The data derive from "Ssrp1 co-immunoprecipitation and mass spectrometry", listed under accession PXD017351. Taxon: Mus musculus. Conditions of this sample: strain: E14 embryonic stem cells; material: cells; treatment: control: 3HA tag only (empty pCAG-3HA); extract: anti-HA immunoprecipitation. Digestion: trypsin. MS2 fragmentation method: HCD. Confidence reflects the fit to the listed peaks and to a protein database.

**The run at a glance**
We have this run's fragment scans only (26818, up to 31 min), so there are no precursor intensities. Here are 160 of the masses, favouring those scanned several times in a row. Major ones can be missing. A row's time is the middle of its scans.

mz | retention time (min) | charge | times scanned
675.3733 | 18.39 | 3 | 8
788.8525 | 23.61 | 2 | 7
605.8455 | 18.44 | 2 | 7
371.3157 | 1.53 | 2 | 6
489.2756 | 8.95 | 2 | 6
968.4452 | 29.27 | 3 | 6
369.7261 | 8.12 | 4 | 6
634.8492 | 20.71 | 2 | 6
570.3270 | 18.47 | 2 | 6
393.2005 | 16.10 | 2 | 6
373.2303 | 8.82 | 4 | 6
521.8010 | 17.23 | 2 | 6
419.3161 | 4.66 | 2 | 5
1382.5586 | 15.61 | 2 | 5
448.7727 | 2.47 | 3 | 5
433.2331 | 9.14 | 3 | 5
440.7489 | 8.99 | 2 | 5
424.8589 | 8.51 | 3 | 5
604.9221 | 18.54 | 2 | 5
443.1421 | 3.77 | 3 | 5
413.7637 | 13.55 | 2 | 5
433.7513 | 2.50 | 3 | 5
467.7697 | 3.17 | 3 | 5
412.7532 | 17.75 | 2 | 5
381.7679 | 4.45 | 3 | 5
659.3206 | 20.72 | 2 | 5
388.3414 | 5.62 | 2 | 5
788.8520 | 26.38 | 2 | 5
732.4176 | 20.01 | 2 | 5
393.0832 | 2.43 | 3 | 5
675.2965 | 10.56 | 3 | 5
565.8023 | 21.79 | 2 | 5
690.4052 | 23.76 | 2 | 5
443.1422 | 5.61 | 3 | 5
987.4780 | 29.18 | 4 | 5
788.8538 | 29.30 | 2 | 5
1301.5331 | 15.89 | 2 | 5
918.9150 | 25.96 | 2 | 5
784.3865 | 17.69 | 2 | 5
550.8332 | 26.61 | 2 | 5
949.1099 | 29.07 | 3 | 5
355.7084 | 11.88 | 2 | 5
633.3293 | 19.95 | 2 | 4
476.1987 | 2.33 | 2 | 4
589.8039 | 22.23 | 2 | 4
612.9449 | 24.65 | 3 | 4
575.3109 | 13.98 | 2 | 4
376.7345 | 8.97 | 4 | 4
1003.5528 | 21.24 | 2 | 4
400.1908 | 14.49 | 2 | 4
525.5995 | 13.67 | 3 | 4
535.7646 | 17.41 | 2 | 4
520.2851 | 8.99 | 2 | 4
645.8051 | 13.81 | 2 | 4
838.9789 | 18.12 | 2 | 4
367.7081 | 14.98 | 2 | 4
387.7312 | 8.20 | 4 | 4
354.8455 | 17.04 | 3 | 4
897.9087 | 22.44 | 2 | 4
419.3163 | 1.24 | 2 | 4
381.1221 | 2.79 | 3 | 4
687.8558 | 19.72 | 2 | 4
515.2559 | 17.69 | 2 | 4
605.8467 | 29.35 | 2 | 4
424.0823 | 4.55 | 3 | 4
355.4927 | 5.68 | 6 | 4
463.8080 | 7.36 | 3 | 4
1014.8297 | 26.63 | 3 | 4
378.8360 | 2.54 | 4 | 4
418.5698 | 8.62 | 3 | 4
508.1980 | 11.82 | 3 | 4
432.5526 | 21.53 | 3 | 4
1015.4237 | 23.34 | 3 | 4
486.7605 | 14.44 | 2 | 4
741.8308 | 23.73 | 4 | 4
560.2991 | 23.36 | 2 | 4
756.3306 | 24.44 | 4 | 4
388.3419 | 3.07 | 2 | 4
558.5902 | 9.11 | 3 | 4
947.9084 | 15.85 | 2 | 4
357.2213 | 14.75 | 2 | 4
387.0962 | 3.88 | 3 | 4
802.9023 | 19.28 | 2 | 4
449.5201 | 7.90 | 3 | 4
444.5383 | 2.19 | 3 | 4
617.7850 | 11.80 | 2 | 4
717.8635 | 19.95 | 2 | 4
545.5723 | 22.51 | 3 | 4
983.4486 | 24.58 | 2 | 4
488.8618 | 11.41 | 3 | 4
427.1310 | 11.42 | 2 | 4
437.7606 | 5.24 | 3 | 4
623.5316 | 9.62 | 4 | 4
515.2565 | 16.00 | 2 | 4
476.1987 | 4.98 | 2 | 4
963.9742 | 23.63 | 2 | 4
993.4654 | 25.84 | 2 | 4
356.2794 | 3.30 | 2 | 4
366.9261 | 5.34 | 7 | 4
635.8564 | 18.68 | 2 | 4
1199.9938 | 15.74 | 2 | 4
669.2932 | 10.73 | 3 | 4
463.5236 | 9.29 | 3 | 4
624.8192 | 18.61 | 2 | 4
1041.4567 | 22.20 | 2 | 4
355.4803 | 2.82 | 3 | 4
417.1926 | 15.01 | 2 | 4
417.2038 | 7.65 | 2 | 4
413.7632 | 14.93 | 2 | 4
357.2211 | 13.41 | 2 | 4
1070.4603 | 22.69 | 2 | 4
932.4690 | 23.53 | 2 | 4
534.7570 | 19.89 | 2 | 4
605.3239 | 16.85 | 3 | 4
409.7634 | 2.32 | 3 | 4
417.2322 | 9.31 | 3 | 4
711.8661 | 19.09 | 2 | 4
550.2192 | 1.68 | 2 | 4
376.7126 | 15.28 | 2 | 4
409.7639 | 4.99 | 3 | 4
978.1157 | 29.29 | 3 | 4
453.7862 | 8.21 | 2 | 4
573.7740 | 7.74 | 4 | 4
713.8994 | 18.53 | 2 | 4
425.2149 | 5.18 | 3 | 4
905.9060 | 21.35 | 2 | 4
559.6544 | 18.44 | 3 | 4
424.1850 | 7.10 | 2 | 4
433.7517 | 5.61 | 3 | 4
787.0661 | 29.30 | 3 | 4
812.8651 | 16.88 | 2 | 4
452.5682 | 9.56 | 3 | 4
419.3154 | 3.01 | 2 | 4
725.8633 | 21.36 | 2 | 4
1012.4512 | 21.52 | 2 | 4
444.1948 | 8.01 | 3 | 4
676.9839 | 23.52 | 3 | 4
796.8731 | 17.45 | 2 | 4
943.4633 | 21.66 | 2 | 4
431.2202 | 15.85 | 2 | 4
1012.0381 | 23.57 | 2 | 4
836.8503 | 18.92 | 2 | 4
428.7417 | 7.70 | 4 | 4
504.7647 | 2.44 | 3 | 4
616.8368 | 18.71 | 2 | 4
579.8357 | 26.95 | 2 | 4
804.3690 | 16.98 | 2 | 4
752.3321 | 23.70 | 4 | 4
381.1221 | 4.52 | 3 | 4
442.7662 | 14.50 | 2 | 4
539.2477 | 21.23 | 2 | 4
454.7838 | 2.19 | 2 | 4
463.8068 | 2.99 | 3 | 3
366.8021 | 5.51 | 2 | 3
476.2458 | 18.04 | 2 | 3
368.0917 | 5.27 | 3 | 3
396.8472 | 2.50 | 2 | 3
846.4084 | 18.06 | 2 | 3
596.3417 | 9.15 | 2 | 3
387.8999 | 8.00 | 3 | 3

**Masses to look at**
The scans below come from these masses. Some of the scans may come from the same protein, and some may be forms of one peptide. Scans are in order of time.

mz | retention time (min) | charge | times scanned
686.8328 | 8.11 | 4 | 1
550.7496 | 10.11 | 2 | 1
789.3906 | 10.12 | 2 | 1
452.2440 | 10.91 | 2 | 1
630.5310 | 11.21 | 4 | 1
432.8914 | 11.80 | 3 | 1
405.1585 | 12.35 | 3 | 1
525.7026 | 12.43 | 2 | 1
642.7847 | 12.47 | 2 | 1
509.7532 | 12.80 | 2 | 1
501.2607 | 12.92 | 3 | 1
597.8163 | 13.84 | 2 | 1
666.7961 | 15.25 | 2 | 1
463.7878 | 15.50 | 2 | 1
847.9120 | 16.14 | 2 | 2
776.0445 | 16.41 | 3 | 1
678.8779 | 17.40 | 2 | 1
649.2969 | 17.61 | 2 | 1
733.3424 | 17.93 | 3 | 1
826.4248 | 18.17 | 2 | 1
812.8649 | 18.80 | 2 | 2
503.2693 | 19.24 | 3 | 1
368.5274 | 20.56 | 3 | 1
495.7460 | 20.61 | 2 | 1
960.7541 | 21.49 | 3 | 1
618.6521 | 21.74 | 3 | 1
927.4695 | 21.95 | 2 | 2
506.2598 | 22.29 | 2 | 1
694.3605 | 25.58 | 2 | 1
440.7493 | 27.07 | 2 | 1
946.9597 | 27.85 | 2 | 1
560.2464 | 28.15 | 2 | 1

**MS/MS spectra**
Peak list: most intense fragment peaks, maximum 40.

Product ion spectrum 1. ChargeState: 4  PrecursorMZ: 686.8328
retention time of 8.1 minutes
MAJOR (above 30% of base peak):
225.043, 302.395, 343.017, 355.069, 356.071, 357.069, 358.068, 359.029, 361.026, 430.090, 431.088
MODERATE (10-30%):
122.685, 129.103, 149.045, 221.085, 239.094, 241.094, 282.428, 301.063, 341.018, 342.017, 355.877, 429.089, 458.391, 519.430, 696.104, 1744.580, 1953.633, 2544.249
Peaks accounted for: nothing assigned
Best match: unassigned

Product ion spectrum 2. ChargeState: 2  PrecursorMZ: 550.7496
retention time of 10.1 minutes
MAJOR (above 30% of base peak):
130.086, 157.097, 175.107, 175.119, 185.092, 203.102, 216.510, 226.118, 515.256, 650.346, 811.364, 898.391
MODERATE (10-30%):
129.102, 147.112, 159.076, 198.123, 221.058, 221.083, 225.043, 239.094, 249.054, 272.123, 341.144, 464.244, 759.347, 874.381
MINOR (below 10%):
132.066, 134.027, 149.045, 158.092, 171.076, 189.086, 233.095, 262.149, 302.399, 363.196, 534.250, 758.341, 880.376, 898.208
Peaks accounted for: 175.119 = y1, 363.196 = y3, 464.244 = y4, 650.346 = y6, 811.364 = y7, 898.391 = y8, 203.102 = b2, 158.092 = y1-17, 534.250 = y5-17, 880.376 = y8-18, 185.092 = b2-18, 272.123 = b3-18, 175.107 = a2, 171.076 = TS-18 internal, 189.086 = TS internal, 221.058 = SC[+58.0055]-28 internal, 249.054 = SC[+58.0055] internal
Best match: TTSC[+58.0055]VSTSTR, probability 0.90

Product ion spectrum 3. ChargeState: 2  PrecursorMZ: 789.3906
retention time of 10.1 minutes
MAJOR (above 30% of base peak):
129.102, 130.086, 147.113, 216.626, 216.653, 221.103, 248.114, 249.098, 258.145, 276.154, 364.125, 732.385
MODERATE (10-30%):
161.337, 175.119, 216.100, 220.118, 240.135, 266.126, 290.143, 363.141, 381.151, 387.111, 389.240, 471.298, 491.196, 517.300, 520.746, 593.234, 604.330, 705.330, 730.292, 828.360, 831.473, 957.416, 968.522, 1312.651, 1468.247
Peaks accounted for: 147.113 = y1, 276.154 = y2, 389.240 = y3, 517.300 = y4, 604.330 = y5, 732.385 = y6, 968.522 = y8, 1312.651 = y11, 266.126 = b2, 381.151 = b3, 129.102 = y1-18, 130.086 = y1-17, 258.145 = y2-18, 248.114 = b2-18, 249.098 = b2-17, 363.141 = b3-18, 364.125 = b3-17, 491.196 = b4-18, 593.234 = b5-17, 730.292 = b6-17, 957.416 = b8-17, 216.100 = QS internal
Best match: QHDQTHVQSQLEK, probability 0.99

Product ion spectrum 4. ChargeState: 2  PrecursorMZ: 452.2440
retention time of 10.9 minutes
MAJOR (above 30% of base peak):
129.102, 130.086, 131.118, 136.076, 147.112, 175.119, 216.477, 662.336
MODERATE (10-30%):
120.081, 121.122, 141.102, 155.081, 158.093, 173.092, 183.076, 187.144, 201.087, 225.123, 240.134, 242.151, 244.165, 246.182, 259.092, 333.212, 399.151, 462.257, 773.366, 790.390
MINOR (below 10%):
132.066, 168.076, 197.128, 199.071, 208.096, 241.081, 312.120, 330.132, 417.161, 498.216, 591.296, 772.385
Peaks accounted for: 147.112 = y1, 246.182 = y2, 333.212 = y3, 462.257 = y4, 591.296 = y5, 662.336 = y6, 790.390 = y7, 242.151 = b2, 129.102 = y1-18, 130.086 = y1-17, 772.385 = y7-18, 773.366 = y7-17, 225.123 = b2-17, 312.120 = AEE-18 internal, 330.132 = AEE internal, 417.161 = AEES internal
Best match: IQAEESVK, probability 0.99

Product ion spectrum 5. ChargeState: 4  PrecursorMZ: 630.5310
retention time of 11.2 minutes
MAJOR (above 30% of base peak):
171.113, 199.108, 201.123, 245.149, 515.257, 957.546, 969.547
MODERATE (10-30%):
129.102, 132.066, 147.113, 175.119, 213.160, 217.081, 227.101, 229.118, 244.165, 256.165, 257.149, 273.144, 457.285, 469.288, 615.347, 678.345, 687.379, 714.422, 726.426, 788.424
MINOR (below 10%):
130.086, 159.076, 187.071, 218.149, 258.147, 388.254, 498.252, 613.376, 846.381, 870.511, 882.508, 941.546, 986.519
Peaks accounted for: nothing assigned
Best match: none found

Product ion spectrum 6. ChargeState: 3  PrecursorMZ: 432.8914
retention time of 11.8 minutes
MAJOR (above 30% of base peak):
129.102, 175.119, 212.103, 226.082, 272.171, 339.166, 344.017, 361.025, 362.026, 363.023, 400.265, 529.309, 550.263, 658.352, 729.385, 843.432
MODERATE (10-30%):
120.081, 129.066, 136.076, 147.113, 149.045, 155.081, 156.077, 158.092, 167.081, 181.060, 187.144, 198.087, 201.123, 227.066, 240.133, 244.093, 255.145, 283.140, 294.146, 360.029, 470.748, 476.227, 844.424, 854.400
Peaks accounted for: 175.119 = y1, 272.171 = y2, 400.265 = y3, 529.309 = y4, 658.352 = y5, 729.385 = y6, 843.432 = y7, 470.748 = y8^2+, 244.093 = b2, 158.092 = y1-17, 255.145 = y2-17, 226.082 = b2-18, 227.066 = b2-17, 339.166 = b3-18, 550.263 = b5-18, 212.103 = PN internal, 283.140 = PNA internal
Best match: QDLPNAEEKPR, probability 0.99

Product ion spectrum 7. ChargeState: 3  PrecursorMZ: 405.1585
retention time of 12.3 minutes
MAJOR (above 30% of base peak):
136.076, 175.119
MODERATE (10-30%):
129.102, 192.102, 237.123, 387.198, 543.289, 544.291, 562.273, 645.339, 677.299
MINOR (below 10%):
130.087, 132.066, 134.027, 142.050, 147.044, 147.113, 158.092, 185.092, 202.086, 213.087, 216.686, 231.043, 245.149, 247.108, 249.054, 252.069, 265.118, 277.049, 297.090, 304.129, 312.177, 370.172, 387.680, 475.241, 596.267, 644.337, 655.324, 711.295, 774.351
Peaks accounted for: 175.119 = y1, 312.177 = y2, 475.241 = y3, 562.273 = y4, 677.299 = y5, 774.351 = y6, 387.680 = y6^2+, 158.092 = y1-17, 297.090 = a2, 185.092 = DP-28 internal, 213.087 = DP internal, 249.054 = C[+58.0055]D-28 internal, 277.049 = C[+58.0055]D internal, 136.076 = imm Y
Best match: YC[+58.0055]DPDSYHR, probability 0.90

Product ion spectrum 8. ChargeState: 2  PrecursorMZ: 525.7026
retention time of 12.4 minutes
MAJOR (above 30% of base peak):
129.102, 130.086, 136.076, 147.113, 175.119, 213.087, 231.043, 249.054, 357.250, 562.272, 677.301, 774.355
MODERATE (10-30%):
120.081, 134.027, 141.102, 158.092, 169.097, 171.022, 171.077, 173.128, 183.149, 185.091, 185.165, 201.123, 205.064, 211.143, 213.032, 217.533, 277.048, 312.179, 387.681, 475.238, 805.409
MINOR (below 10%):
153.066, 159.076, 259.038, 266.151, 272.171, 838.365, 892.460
Relative to scan 7, the neutral mass is about 163.06 Da lighter. Shared peaks include scan 7's y1, y2, y3, y4, y5, y6 and y6^2+.
Peaks accounted for: 175.119 = y1, 312.179 = y2, 475.238 = y3, 562.272 = y4, 677.301 = y5, 774.355 = y6, 387.681 = y6^2+, 277.048 = b2, 158.092 = y1-17, 259.038 = b2-18, 134.027 = a1, 249.054 = a2, 185.091 = DP-28 internal, 213.087 = DP internal, 136.076 = imm Y
Best match: C[+58.0055]DPDSYHR, probability 0.90

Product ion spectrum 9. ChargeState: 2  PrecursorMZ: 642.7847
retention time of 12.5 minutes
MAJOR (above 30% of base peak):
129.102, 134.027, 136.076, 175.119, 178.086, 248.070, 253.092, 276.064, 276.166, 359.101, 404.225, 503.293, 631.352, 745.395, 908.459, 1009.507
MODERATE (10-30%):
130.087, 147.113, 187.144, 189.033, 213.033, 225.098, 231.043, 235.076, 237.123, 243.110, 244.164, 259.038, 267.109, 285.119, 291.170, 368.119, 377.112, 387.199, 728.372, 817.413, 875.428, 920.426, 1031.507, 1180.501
Peaks accounted for: 175.119 = y1, 276.166 = y2, 404.225 = y3, 503.293 = y4, 631.352 = y5, 745.395 = y6, 908.459 = y7, 1009.507 = y8, 276.064 = b2, 377.112 = b3, 387.199 = y3-17, 728.372 = y6-17, 259.038 = b2-17, 359.101 = b3-18, 248.070 = a2, 243.110 = NQ internal, 136.076 = imm Y
Best match: NC[+58.0055]TYNQVQTR, probability 0.90

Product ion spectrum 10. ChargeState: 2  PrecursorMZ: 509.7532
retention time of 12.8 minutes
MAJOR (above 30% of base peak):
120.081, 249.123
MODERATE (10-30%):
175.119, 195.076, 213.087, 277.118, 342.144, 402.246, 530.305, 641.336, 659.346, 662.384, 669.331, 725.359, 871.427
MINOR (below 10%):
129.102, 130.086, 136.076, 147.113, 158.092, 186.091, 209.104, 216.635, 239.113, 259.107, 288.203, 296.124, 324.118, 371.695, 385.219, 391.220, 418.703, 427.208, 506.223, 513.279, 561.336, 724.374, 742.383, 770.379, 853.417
Peaks accounted for: 175.119 = y1, 288.203 = y2, 402.246 = y3, 659.346 = y6, 158.092 = y1-17, 385.219 = y3-17, 641.336 = y6-18, 742.383 = y7-64, 342.144 = b3-18
Best match: [Acetyl]-GLM[Oxidation]GEANIR, probability 0.75; [Acetyl]-GLM[Oxidation]EGANIR, probability 0.15
The order of two neighbouring residues is in doubt.

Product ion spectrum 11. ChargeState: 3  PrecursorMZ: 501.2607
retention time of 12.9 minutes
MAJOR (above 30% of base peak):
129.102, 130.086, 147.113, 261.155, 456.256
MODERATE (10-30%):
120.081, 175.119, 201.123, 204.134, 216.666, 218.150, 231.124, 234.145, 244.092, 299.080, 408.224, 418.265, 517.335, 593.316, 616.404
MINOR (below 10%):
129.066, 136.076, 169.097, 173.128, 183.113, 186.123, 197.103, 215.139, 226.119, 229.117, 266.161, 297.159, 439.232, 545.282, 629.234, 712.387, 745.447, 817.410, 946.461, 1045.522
Peaks accounted for: 147.113 = y1, 218.150 = y2, 418.265 = y4, 517.335 = y5, 616.404 = y6, 745.447 = y7, 266.161 = b2, 629.234 = b5, 129.102 = y1-18, 130.086 = y1-17, 201.123 = y2-17
Best match: KHC[+58.0055]SDKEVVSLAK, probability 0.90

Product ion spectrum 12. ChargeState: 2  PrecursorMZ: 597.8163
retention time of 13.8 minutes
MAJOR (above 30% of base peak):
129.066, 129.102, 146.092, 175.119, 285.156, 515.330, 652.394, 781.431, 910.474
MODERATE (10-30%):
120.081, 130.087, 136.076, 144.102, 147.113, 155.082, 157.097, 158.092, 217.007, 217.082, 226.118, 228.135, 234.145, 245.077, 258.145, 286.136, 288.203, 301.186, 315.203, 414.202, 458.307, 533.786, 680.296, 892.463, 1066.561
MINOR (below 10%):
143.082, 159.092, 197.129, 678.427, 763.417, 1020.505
Peaks accounted for: 175.119 = y1, 288.203 = y2, 458.307 = y4, 515.330 = y5, 652.394 = y6, 781.431 = y7, 910.474 = y8, 1066.561 = y9, 533.786 = y9^2+, 129.066 = b2, 285.156 = b3, 414.202 = b4, 680.296 = b6, 1020.505 = b10, 158.092 = y1-17, 763.417 = y7-18, 892.463 = y8-18, 228.135 = AK[Formyl] internal
Best match: GAK[Formyl]EEHGGLIR, probability 0.90

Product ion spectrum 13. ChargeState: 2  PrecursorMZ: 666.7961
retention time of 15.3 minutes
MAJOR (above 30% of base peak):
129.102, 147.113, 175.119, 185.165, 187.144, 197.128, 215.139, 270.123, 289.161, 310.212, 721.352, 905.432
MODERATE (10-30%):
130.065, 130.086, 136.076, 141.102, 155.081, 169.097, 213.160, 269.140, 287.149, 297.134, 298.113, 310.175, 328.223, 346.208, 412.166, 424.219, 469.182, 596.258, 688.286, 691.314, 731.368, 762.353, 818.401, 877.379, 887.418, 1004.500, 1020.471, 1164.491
Peaks accounted for: 175.119 = y1, 289.161 = y2, 691.314 = y5, 762.353 = y6, 877.379 = y7, 1164.491 = y10, 169.097 = b2, 141.102 = a2
Best match: APGTEDASWENR, probability 0.99

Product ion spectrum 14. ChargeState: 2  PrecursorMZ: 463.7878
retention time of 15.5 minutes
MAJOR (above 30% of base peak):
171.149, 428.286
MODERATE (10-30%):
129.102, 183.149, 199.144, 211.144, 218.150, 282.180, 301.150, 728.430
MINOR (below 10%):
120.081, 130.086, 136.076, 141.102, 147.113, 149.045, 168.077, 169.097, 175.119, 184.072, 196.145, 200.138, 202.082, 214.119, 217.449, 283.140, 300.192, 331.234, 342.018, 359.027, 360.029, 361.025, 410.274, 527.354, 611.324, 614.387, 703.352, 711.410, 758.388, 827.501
Peaks accounted for: 147.113 = y1, 218.150 = y2, 331.234 = y3, 428.286 = y4, 527.354 = y5, 614.387 = y6, 728.430 = y7, 827.501 = y8, 199.144 = b2, 129.102 = y1-18, 130.086 = y1-17, 200.138 = y2-18, 410.274 = y4-18, 171.149 = a2, 183.149 = PL-28 internal, 184.072 = NS-18 internal, 202.082 = NS internal, 211.144 = PL internal, 214.119 = VN internal, 282.180 = PLA internal, 283.140 = VNS-18 internal, 301.150 = VNS internal
Best match: VVNSVPLAK, probability 0.99

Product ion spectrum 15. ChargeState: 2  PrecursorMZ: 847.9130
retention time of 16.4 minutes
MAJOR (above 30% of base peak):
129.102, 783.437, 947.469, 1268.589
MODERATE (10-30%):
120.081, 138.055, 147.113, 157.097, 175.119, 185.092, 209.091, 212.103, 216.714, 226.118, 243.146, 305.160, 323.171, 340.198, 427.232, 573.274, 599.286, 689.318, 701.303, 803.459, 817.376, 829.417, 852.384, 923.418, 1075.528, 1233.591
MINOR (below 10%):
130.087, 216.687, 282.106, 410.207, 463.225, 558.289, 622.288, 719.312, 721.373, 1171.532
Peaks accounted for: 175.119 = y1, 463.225 = y4, 689.318 = y6, 852.384 = y7, 923.418 = y8, 1171.532 = y10, 1268.589 = y11, 185.092 = b2, 427.232 = b4, 282.106 = b3-17, 410.207 = b4-17, 157.097 = a2, 340.198 = PNK internal, 120.081 = imm F
Best match: SPNKPTFAYPESNSR, probability 0.99

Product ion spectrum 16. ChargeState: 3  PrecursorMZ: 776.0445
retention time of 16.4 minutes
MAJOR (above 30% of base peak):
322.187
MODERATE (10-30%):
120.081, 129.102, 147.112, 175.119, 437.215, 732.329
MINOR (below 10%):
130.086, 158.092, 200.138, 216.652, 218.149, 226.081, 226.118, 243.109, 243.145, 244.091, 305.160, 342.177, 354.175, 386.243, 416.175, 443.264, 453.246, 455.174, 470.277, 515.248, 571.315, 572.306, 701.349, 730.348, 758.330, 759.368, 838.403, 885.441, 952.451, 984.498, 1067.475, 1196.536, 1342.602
Peaks accounted for: 147.112 = y1, 218.149 = y2, 386.243 = y4, 443.264 = y5, 572.306 = y6, 701.349 = y7, 838.403 = y8, 952.451 = y9, 1067.475 = y10, 1342.602 = y12, 243.145 = b2, 470.277 = b4, 571.315 = b5, 885.441 = b8, 984.498 = b9, 129.102 = y1-18, 130.086 = y1-17, 200.138 = y2-18, 342.177 = y7-18^2+, 226.118 = b2-17, 354.175 = b3-17, 453.246 = b4-17, 416.175 = TAQD internal, 120.081 = imm F
Best match: KNQVTAQDVFQDNHEEGPAAK, probability 0.99

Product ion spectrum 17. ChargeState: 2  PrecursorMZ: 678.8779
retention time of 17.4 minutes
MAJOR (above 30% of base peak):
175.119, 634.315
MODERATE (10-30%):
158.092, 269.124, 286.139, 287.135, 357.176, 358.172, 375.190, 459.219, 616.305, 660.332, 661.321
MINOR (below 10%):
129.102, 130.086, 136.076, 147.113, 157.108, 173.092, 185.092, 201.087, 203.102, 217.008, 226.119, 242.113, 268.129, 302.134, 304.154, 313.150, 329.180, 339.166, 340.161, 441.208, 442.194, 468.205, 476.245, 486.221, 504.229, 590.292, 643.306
Peaks accounted for: nothing assigned
Best match: unidentified

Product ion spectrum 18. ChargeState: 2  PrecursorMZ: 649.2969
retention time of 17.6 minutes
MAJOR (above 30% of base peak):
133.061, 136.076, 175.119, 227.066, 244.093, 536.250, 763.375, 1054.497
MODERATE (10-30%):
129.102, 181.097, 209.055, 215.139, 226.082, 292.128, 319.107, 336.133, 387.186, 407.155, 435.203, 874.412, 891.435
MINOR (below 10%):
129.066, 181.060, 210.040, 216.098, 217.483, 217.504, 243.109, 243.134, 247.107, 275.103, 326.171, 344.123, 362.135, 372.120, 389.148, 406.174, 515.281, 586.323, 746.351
Peaks accounted for: 175.119 = y1, 336.133 = y2, 435.203 = y3, 536.250 = y4, 763.375 = y6, 891.435 = y7, 1054.497 = y8, 244.093 = b2, 407.155 = b3, 319.107 = y2-17, 746.351 = y6-17, 874.412 = y7-17, 226.082 = b2-18, 227.066 = b2-17, 389.148 = b3-18, 216.098 = a2, 215.139 = IT internal, 243.109 = QN internal, 292.128 = QY internal, 362.135 = TVC[+58.0055] internal, 406.174 = YQN internal, 136.076 = imm Y
Best match: DQYQNITVC[+58.0055]R, probability 0.90

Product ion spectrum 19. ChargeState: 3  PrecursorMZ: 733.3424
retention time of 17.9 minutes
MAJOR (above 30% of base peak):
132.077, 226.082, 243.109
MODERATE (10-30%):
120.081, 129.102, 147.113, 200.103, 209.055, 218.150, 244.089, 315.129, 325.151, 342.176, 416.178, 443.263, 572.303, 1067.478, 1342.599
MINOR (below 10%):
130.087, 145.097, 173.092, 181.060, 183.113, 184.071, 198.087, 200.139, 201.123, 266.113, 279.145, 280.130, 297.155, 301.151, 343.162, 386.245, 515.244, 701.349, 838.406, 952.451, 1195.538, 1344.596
Compared with scan 16, the neutral mass is about 128.11 Da lighter. Shared peaks include that scan's y4, y5, y6, y7, y8, y9, y10 and y12. Moved by the same mass: scan 16's b4 to 342.176 (b3 here).
Peaks accounted for: 147.113 = y1, 218.150 = y2, 145.097 = y3^2+, 386.245 = y4, 443.263 = y5, 572.303 = y6, 701.349 = y7, 838.406 = y8, 952.451 = y9, 1067.478 = y10, 1195.538 = y11, 1342.599 = y12, 243.109 = b2, 342.176 = b3, 129.102 = y1-18, 130.087 = y1-17, 200.139 = y2-18, 201.123 = y2-17, 226.082 = b2-17, 325.151 = b3-17, 173.092 = TA internal, 200.103 = AQ internal, 297.155 = GPAA internal, 301.151 = TAQ internal, 315.129 = AQD internal, 343.162 = QDV internal, 416.178 = TAQD internal, 120.081 = imm F
Best match: NQVTAQDVFQDNHEEGPAAK, probability 0.99

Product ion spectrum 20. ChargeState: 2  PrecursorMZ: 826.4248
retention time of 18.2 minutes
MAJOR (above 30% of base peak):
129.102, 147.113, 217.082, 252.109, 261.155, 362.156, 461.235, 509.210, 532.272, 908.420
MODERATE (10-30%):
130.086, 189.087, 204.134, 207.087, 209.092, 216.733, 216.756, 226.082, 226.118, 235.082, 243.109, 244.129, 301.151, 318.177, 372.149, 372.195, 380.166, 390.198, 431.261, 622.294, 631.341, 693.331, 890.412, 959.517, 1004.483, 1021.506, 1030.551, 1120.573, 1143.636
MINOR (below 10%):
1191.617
Peaks accounted for: 147.113 = y1, 261.155 = y2, 390.198 = y3, 461.235 = y4, 532.272 = y5, 631.341 = y6, 959.517 = y9, 1030.551 = y10, 1143.636 = y11, 252.109 = b2, 380.166 = b3, 509.210 = b4, 622.294 = b5, 693.331 = b6, 908.420 = b8, 1021.506 = b9, 1120.573 = b10, 1191.617 = b11, 129.102 = y1-18, 130.086 = y1-17, 244.129 = y2-17, 235.082 = b2-17, 362.156 = b3-18, 890.412 = b8-18, 1004.483 = b9-17, 243.109 = NQ internal, 372.149 = NQE internal
Best match: HNQELASQLVAAENK, probability 0.99

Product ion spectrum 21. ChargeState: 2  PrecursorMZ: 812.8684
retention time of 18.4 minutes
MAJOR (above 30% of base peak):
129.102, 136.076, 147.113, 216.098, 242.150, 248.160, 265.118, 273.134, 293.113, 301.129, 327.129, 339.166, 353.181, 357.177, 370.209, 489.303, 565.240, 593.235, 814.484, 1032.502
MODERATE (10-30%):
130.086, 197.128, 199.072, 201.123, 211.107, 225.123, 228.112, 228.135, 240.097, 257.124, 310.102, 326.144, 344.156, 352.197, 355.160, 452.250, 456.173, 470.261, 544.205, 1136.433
Peaks accounted for: 147.113 = y1, 248.160 = y2, 489.303 = y4, 1032.502 = y9, 293.113 = b2, 456.173 = b3, 593.235 = b4, 1136.433 = b9, 129.102 = y1-18, 130.086 = y1-17, 265.118 = a2, 565.240 = a4, 357.177 = DLQ internal, 544.205 = PVC[+58.0055]AD internal, 136.076 = imm Y
Best match: YEYHPVC[+58.0055]ADLQTK, probability 0.90

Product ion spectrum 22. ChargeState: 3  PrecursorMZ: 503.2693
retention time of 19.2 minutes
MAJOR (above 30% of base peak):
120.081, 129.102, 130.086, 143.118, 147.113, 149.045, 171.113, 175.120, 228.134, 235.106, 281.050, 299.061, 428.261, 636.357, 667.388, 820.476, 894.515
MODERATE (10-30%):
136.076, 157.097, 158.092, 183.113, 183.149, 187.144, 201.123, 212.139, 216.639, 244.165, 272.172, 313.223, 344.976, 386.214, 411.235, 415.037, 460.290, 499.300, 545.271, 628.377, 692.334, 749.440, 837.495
Peaks accounted for: 175.120 = y1, 272.172 = y2, 386.214 = y3, 499.300 = y4, 636.357 = y5, 749.440 = y6, 820.476 = y7, 157.097 = b2, 158.092 = y1-17, 129.102 = a2
Best match: VGSSEDIALHINPR, probability 0.99

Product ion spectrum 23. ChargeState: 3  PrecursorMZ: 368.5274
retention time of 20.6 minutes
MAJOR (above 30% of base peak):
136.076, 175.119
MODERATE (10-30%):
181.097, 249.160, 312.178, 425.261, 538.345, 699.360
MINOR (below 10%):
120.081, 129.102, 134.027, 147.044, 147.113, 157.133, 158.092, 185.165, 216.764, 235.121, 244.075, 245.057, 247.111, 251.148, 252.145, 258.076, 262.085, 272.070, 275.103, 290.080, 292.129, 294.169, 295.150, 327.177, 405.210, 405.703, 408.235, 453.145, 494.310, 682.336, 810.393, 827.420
Peaks accounted for: 175.119 = y1, 312.178 = y2, 425.261 = y3, 538.345 = y4, 699.360 = y5, 827.420 = y6, 405.210 = b3, 158.092 = y1-17, 294.169 = y2-18, 295.150 = y2-17, 408.235 = y3-17, 682.336 = y5-17, 810.393 = y6-17, 405.703 = y6-17^2+, 249.160 = a2, 251.148 = LH internal, 262.085 = QC[+58.0055]-28 internal, 290.080 = QC[+58.0055] internal, 292.129 = YQ internal, 453.145 = YQC[+58.0055] internal, 136.076 = imm Y
Best match: LYQC[+58.0055]LLHR, probability 0.90

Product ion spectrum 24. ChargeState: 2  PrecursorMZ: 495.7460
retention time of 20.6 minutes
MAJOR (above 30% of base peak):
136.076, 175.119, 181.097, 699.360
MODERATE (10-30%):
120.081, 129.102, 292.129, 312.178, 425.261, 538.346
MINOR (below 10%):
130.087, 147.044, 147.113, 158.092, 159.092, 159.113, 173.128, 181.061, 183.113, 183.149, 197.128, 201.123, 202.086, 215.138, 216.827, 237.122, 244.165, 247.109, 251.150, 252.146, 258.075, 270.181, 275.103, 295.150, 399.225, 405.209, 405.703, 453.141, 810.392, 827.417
Against scan 23, the neutral mass is about 113.08 Da lighter. The peaks in common include scan 23's y1, y2, y3, y4, y5 and y6. Shifted by that mass: that scan's b3 to 292.129 (b2 here).
Peaks accounted for: 175.119 = y1, 312.178 = y2, 425.261 = y3, 538.346 = y4, 699.360 = y5, 827.417 = y6, 292.129 = b2, 453.141 = b3, 158.092 = y1-17, 295.150 = y2-17, 810.392 = y6-17, 405.703 = y6-17^2+, 275.103 = b2-17, 251.150 = LH internal, 136.076 = imm Y
Best match: YQC[+58.0055]LLHR, probability 0.90

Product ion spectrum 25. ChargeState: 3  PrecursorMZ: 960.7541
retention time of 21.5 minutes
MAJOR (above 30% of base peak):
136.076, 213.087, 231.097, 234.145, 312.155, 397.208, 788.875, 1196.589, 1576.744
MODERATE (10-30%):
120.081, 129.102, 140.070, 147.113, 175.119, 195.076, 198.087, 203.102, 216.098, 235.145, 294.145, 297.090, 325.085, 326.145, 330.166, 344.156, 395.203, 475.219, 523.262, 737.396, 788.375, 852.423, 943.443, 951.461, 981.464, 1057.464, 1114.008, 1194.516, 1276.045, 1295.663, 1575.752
Peaks accounted for: 175.119 = y1, 395.203 = y3, 523.262 = y4, 737.396 = y6, 852.423 = y7, 981.464 = y8, 1196.589 = y10, 1295.663 = y11, 1057.464 = y18^2+, 1114.008 = y19^2+, 1194.516 = y20^2+, 1276.045 = y21^2+, 231.097 = b2, 330.166 = b3, 213.087 = b2-18, 312.155 = b3-18, 475.219 = b4-18, 203.102 = a2, 297.090 = YC[+58.0055]-28 internal, 325.085 = YC[+58.0055] internal, 136.076 = imm Y
Best match: ETVYC[+58.0055]LNDDDETEVSKEDTIQGYR, probability 0.90

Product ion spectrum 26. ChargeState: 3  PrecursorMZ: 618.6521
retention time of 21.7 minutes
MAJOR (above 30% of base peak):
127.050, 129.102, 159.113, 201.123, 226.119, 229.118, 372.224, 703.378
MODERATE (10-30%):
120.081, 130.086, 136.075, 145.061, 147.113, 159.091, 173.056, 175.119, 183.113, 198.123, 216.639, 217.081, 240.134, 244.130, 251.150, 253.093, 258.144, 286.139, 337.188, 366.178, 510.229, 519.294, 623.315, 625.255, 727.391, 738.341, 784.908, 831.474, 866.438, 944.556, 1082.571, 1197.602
Peaks accounted for: 147.113 = y1, 372.224 = y3, 519.294 = y4, 703.378 = y6, 831.474 = y7, 944.556 = y8, 727.391 = y13^2+, 784.908 = y14^2+, 173.056 = b2, 286.139 = b3, 129.102 = y1-18, 130.086 = y1-17, 145.061 = a2, 258.144 = a3, 198.123 = PQ-28 internal, 201.123 = DL-28 internal, 226.119 = PQ internal, 229.118 = DL internal, 251.150 = HL internal, 253.093 = DH internal, 366.178 = LDH internal, 120.081 = imm F
Best match: GDLDSGLDHLKPSFPQK, probability 0.99

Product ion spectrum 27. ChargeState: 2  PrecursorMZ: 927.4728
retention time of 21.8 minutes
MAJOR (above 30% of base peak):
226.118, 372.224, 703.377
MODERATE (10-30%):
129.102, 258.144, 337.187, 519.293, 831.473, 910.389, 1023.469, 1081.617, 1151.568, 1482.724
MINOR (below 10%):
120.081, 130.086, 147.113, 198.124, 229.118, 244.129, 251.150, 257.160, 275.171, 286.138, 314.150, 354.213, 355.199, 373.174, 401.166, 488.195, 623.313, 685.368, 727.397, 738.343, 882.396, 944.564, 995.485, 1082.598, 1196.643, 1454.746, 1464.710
The same neutral mass as scan 26, in a different charge state and at about the same time. Shared peaks include scan 26's b3, y1, y3, y4, y6, y7, y8 and y13^2+.
Peaks accounted for: 147.113 = y1, 275.171 = y2, 372.224 = y3, 519.293 = y4, 703.377 = y6, 831.473 = y7, 944.564 = y8, 1081.617 = y9, 1196.643 = y10, 727.397 = y13^2+, 286.138 = b3, 401.166 = b4, 488.195 = b5, 910.389 = b9, 1023.469 = b10, 1151.568 = b11, 1482.724 = b14, 129.102 = y1-18, 130.086 = y1-17, 257.160 = y2-18, 354.213 = y3-18, 355.199 = y3-17, 685.368 = y6-18, 1464.710 = b14-18, 258.144 = a3, 373.174 = a4, 882.396 = a9, 995.485 = a10, 198.124 = PQ-28 internal, 226.118 = PQ internal, 229.118 = DL internal, 251.150 = HL internal, 120.081 = imm F
Best match: GDLDSGLDHLKPSFPQK, probability 0.99

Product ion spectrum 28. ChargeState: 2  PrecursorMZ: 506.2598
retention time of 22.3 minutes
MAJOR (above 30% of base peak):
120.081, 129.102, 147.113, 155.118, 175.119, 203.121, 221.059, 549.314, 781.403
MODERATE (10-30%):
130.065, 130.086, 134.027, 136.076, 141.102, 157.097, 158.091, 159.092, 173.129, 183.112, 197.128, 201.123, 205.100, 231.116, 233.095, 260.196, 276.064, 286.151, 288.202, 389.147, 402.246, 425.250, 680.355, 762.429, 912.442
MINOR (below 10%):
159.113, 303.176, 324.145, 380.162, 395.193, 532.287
Peaks accounted for: 175.119 = y1, 303.176 = y2, 402.246 = y3, 549.314 = y4, 680.355 = y5, 781.403 = y6, 912.442 = y7, 231.116 = b2, 158.091 = y1-17, 286.151 = y2-17, 532.287 = y4-17, 203.121 = a2, 205.100 = MT-28 internal, 233.095 = MT internal, 380.162 = TMF internal, 120.081 = imm F
Best match: VMTMFVQR, probability 0.99

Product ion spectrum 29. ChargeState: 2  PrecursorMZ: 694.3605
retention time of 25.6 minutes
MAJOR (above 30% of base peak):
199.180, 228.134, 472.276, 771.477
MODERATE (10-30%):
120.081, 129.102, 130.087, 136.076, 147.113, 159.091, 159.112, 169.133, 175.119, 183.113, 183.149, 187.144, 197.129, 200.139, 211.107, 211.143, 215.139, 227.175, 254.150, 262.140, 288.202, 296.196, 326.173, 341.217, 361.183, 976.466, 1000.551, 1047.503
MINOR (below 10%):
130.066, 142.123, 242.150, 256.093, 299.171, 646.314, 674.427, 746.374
Peaks accounted for: 147.113 = y1, 262.140 = y2, 472.276 = y4, 746.374 = y6, 976.466 = y8, 1047.503 = y9, 228.134 = b2, 341.217 = b3, 129.102 = y1-18, 130.087 = y1-17, 211.107 = b2-17, 200.139 = a2, 183.149 = LP-28 internal, 211.143 = LP internal, 299.171 = NIA internal, 326.173 = PLD internal
Best match: LNIATEC[+58.0055]LPLDK, probability 0.90

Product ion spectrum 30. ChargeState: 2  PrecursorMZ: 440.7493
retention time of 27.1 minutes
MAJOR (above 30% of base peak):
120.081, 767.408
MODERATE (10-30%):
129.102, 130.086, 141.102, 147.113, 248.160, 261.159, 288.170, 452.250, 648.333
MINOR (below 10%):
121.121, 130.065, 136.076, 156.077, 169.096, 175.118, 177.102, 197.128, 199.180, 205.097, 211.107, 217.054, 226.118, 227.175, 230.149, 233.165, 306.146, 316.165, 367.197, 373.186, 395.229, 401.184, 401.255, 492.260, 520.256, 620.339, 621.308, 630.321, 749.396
Peaks accounted for: 147.113 = y1, 248.160 = y2, 395.229 = y3, 620.339 = y5, 767.408 = y6, 261.159 = b2, 129.102 = y1-18, 130.086 = y1-17, 230.149 = y2-18, 749.396 = y6-18, 233.165 = a2, 226.118 = QP internal, 373.186 = FQP internal, 520.256 = FQPF internal, 120.081 = imm F
Best match: IFQPFTK, probability 0.98

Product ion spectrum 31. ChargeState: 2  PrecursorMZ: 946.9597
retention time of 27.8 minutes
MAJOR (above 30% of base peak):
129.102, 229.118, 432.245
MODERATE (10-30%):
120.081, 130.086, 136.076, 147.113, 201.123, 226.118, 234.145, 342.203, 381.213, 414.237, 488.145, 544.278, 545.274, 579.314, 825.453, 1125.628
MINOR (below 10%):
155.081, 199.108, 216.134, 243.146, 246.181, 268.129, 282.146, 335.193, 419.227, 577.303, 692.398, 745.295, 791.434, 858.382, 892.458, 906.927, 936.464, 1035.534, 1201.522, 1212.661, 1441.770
Peaks accounted for: 147.113 = y1, 234.145 = y2, 335.193 = y3, 432.245 = y4, 579.314 = y5, 692.398 = y6, 936.464 = y8, 1035.534 = y9, 243.146 = b2, 745.295 = b6, 858.382 = b7, 1201.522 = b10, 129.102 = y1-18, 130.086 = y1-17, 216.134 = y2-18, 414.237 = y4-18, 226.118 = b2-17, 199.108 = PT internal, 201.123 = DI-28 internal, 229.118 = DI internal, 342.203 = IVE internal, 120.081 = imm F
Best match: KNEEEDIVEDLFPTSK, probability 0.99

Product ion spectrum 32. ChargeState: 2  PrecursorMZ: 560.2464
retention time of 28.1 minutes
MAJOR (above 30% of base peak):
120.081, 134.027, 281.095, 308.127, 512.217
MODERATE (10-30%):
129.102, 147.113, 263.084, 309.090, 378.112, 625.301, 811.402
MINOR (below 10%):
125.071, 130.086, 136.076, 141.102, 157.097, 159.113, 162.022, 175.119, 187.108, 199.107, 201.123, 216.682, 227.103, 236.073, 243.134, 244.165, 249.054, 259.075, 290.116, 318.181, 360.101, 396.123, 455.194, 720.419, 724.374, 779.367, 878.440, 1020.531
Peaks accounted for: 147.113 = y1, 308.127 = y2, 455.194 = y3, 512.217 = y4, 625.301 = y5, 724.374 = y6, 811.402 = y7, 309.090 = b2, 396.123 = b3, 129.102 = y1-18, 130.086 = y1-17, 290.116 = y2-18, 378.112 = b3-18, 134.027 = a1, 281.095 = a2, 159.113 = SV-28 internal, 187.108 = SV internal, 318.181 = LGF internal, 120.081 = imm F
Best match: C[+58.0055]FSVLGFC[+58.0055]K, probability 0.90

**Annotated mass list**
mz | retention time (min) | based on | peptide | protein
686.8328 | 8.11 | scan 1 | unlabelled | -
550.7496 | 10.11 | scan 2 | TTSC[+58.0055]VSTSTR | Cep57
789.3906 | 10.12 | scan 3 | QHDQTHVQSQLEK | Cep57
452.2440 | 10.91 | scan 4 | IQAEESVK | Cep57
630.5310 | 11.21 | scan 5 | unlabelled | -
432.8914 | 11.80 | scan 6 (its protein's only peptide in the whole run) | QDLPNAEEKPR | Hsph1 (rests on one peptide)
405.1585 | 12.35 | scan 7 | YC[+58.0055]DPDSYHR | U2af2
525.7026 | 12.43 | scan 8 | C[+58.0055]DPDSYHR | U2af2
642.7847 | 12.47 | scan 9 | NC[+58.0055]TYNQVQTR | Tcea3
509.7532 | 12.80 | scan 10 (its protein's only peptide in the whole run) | [Acetyl]-GLM[Oxidation]GEANIR (uncertain) | Gtf3c3, if the peptide is right (rests on one peptide)
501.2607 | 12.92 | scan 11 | KHC[+58.0055]SDKEVVSLAK | Tcea3
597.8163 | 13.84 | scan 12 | GAK[Formyl]EEHGGLIR | U2af2
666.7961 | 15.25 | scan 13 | APGTEDASWENR | Cep68
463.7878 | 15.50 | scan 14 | VVNSVPLAK | Cep57
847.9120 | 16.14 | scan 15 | SPNKPTFAYPESNSR | Cep57
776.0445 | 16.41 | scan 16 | KNQVTAQDVFQDNHEEGPAAK | Xrcc5
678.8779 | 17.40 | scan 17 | unlabelled | -
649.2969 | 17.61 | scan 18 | DQYQNITVC[+58.0055]R | Xrcc5
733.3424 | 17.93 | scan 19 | NQVTAQDVFQDNHEEGPAAK | Xrcc5
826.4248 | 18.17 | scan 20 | HNQELASQLVAAENK | Cep57
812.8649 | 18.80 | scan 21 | YEYHPVC[+58.0055]ADLQTK | Chchd3
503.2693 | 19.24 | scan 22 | VGSSEDIALHINPR | Lgals6
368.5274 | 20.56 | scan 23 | LYQC[+58.0055]LLHR | Xrcc5
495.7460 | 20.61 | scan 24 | YQC[+58.0055]LLHR | Xrcc5
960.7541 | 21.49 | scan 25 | ETVYC[+58.0055]LNDDDETEVSKEDTIQGYR | Xrcc5
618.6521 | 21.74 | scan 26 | GDLDSGLDHLKPSFPQK | Xrcc5
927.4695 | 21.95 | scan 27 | GDLDSGLDHLKPSFPQK | Xrcc5
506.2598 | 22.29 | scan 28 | VMTMFVQR | Xrcc5
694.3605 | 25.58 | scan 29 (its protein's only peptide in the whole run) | LNIATEC[+58.0055]LPLDK | Trmt10c (rests on one peptide)
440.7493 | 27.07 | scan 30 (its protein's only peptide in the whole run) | IFQPFTK | Slc28a2 (rests on one peptide)
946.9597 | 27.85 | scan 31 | KNEEEDIVEDLFPTSK | Xrcc5
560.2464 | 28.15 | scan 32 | C[+58.0055]FSVLGFC[+58.0055]K | Xrcc5

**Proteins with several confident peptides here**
- Scans 2, 3, 4, 14, 15 and 20: 6 peptides of Centrosomal protein of 57 kDa (Cep57, Q8CEE0). These scans cover residues 53-67, 88-95, 125-139, 176-188, 249-258 and 327-335 of its 500 residues.
- Scans 7, 8 and 12: 3 peptides of Splicing factor U2AF 65 kDa subunit (U2af2, P26369). These scans cover residues 68-78 and 463-471 of its 475 residues.
- Scans 9 and 11: 2 peptides of Transcription elongation factor A protein 3 (Tcea3, P23881). These scans cover residues 57-69 and 316-325 of its 347 residues.
- Scans 16, 18, 19, 23, 24, 25, 26, 27, 28, 31 and 32: 10 peptides of X-ray repair cross-complementing protein 5 (Xrcc5, P27641). These scans cover residues 37-44, 72-81, 179-195, 292-315, 339-347, 466-481, 490-497 and 546-566 of its 732 residues.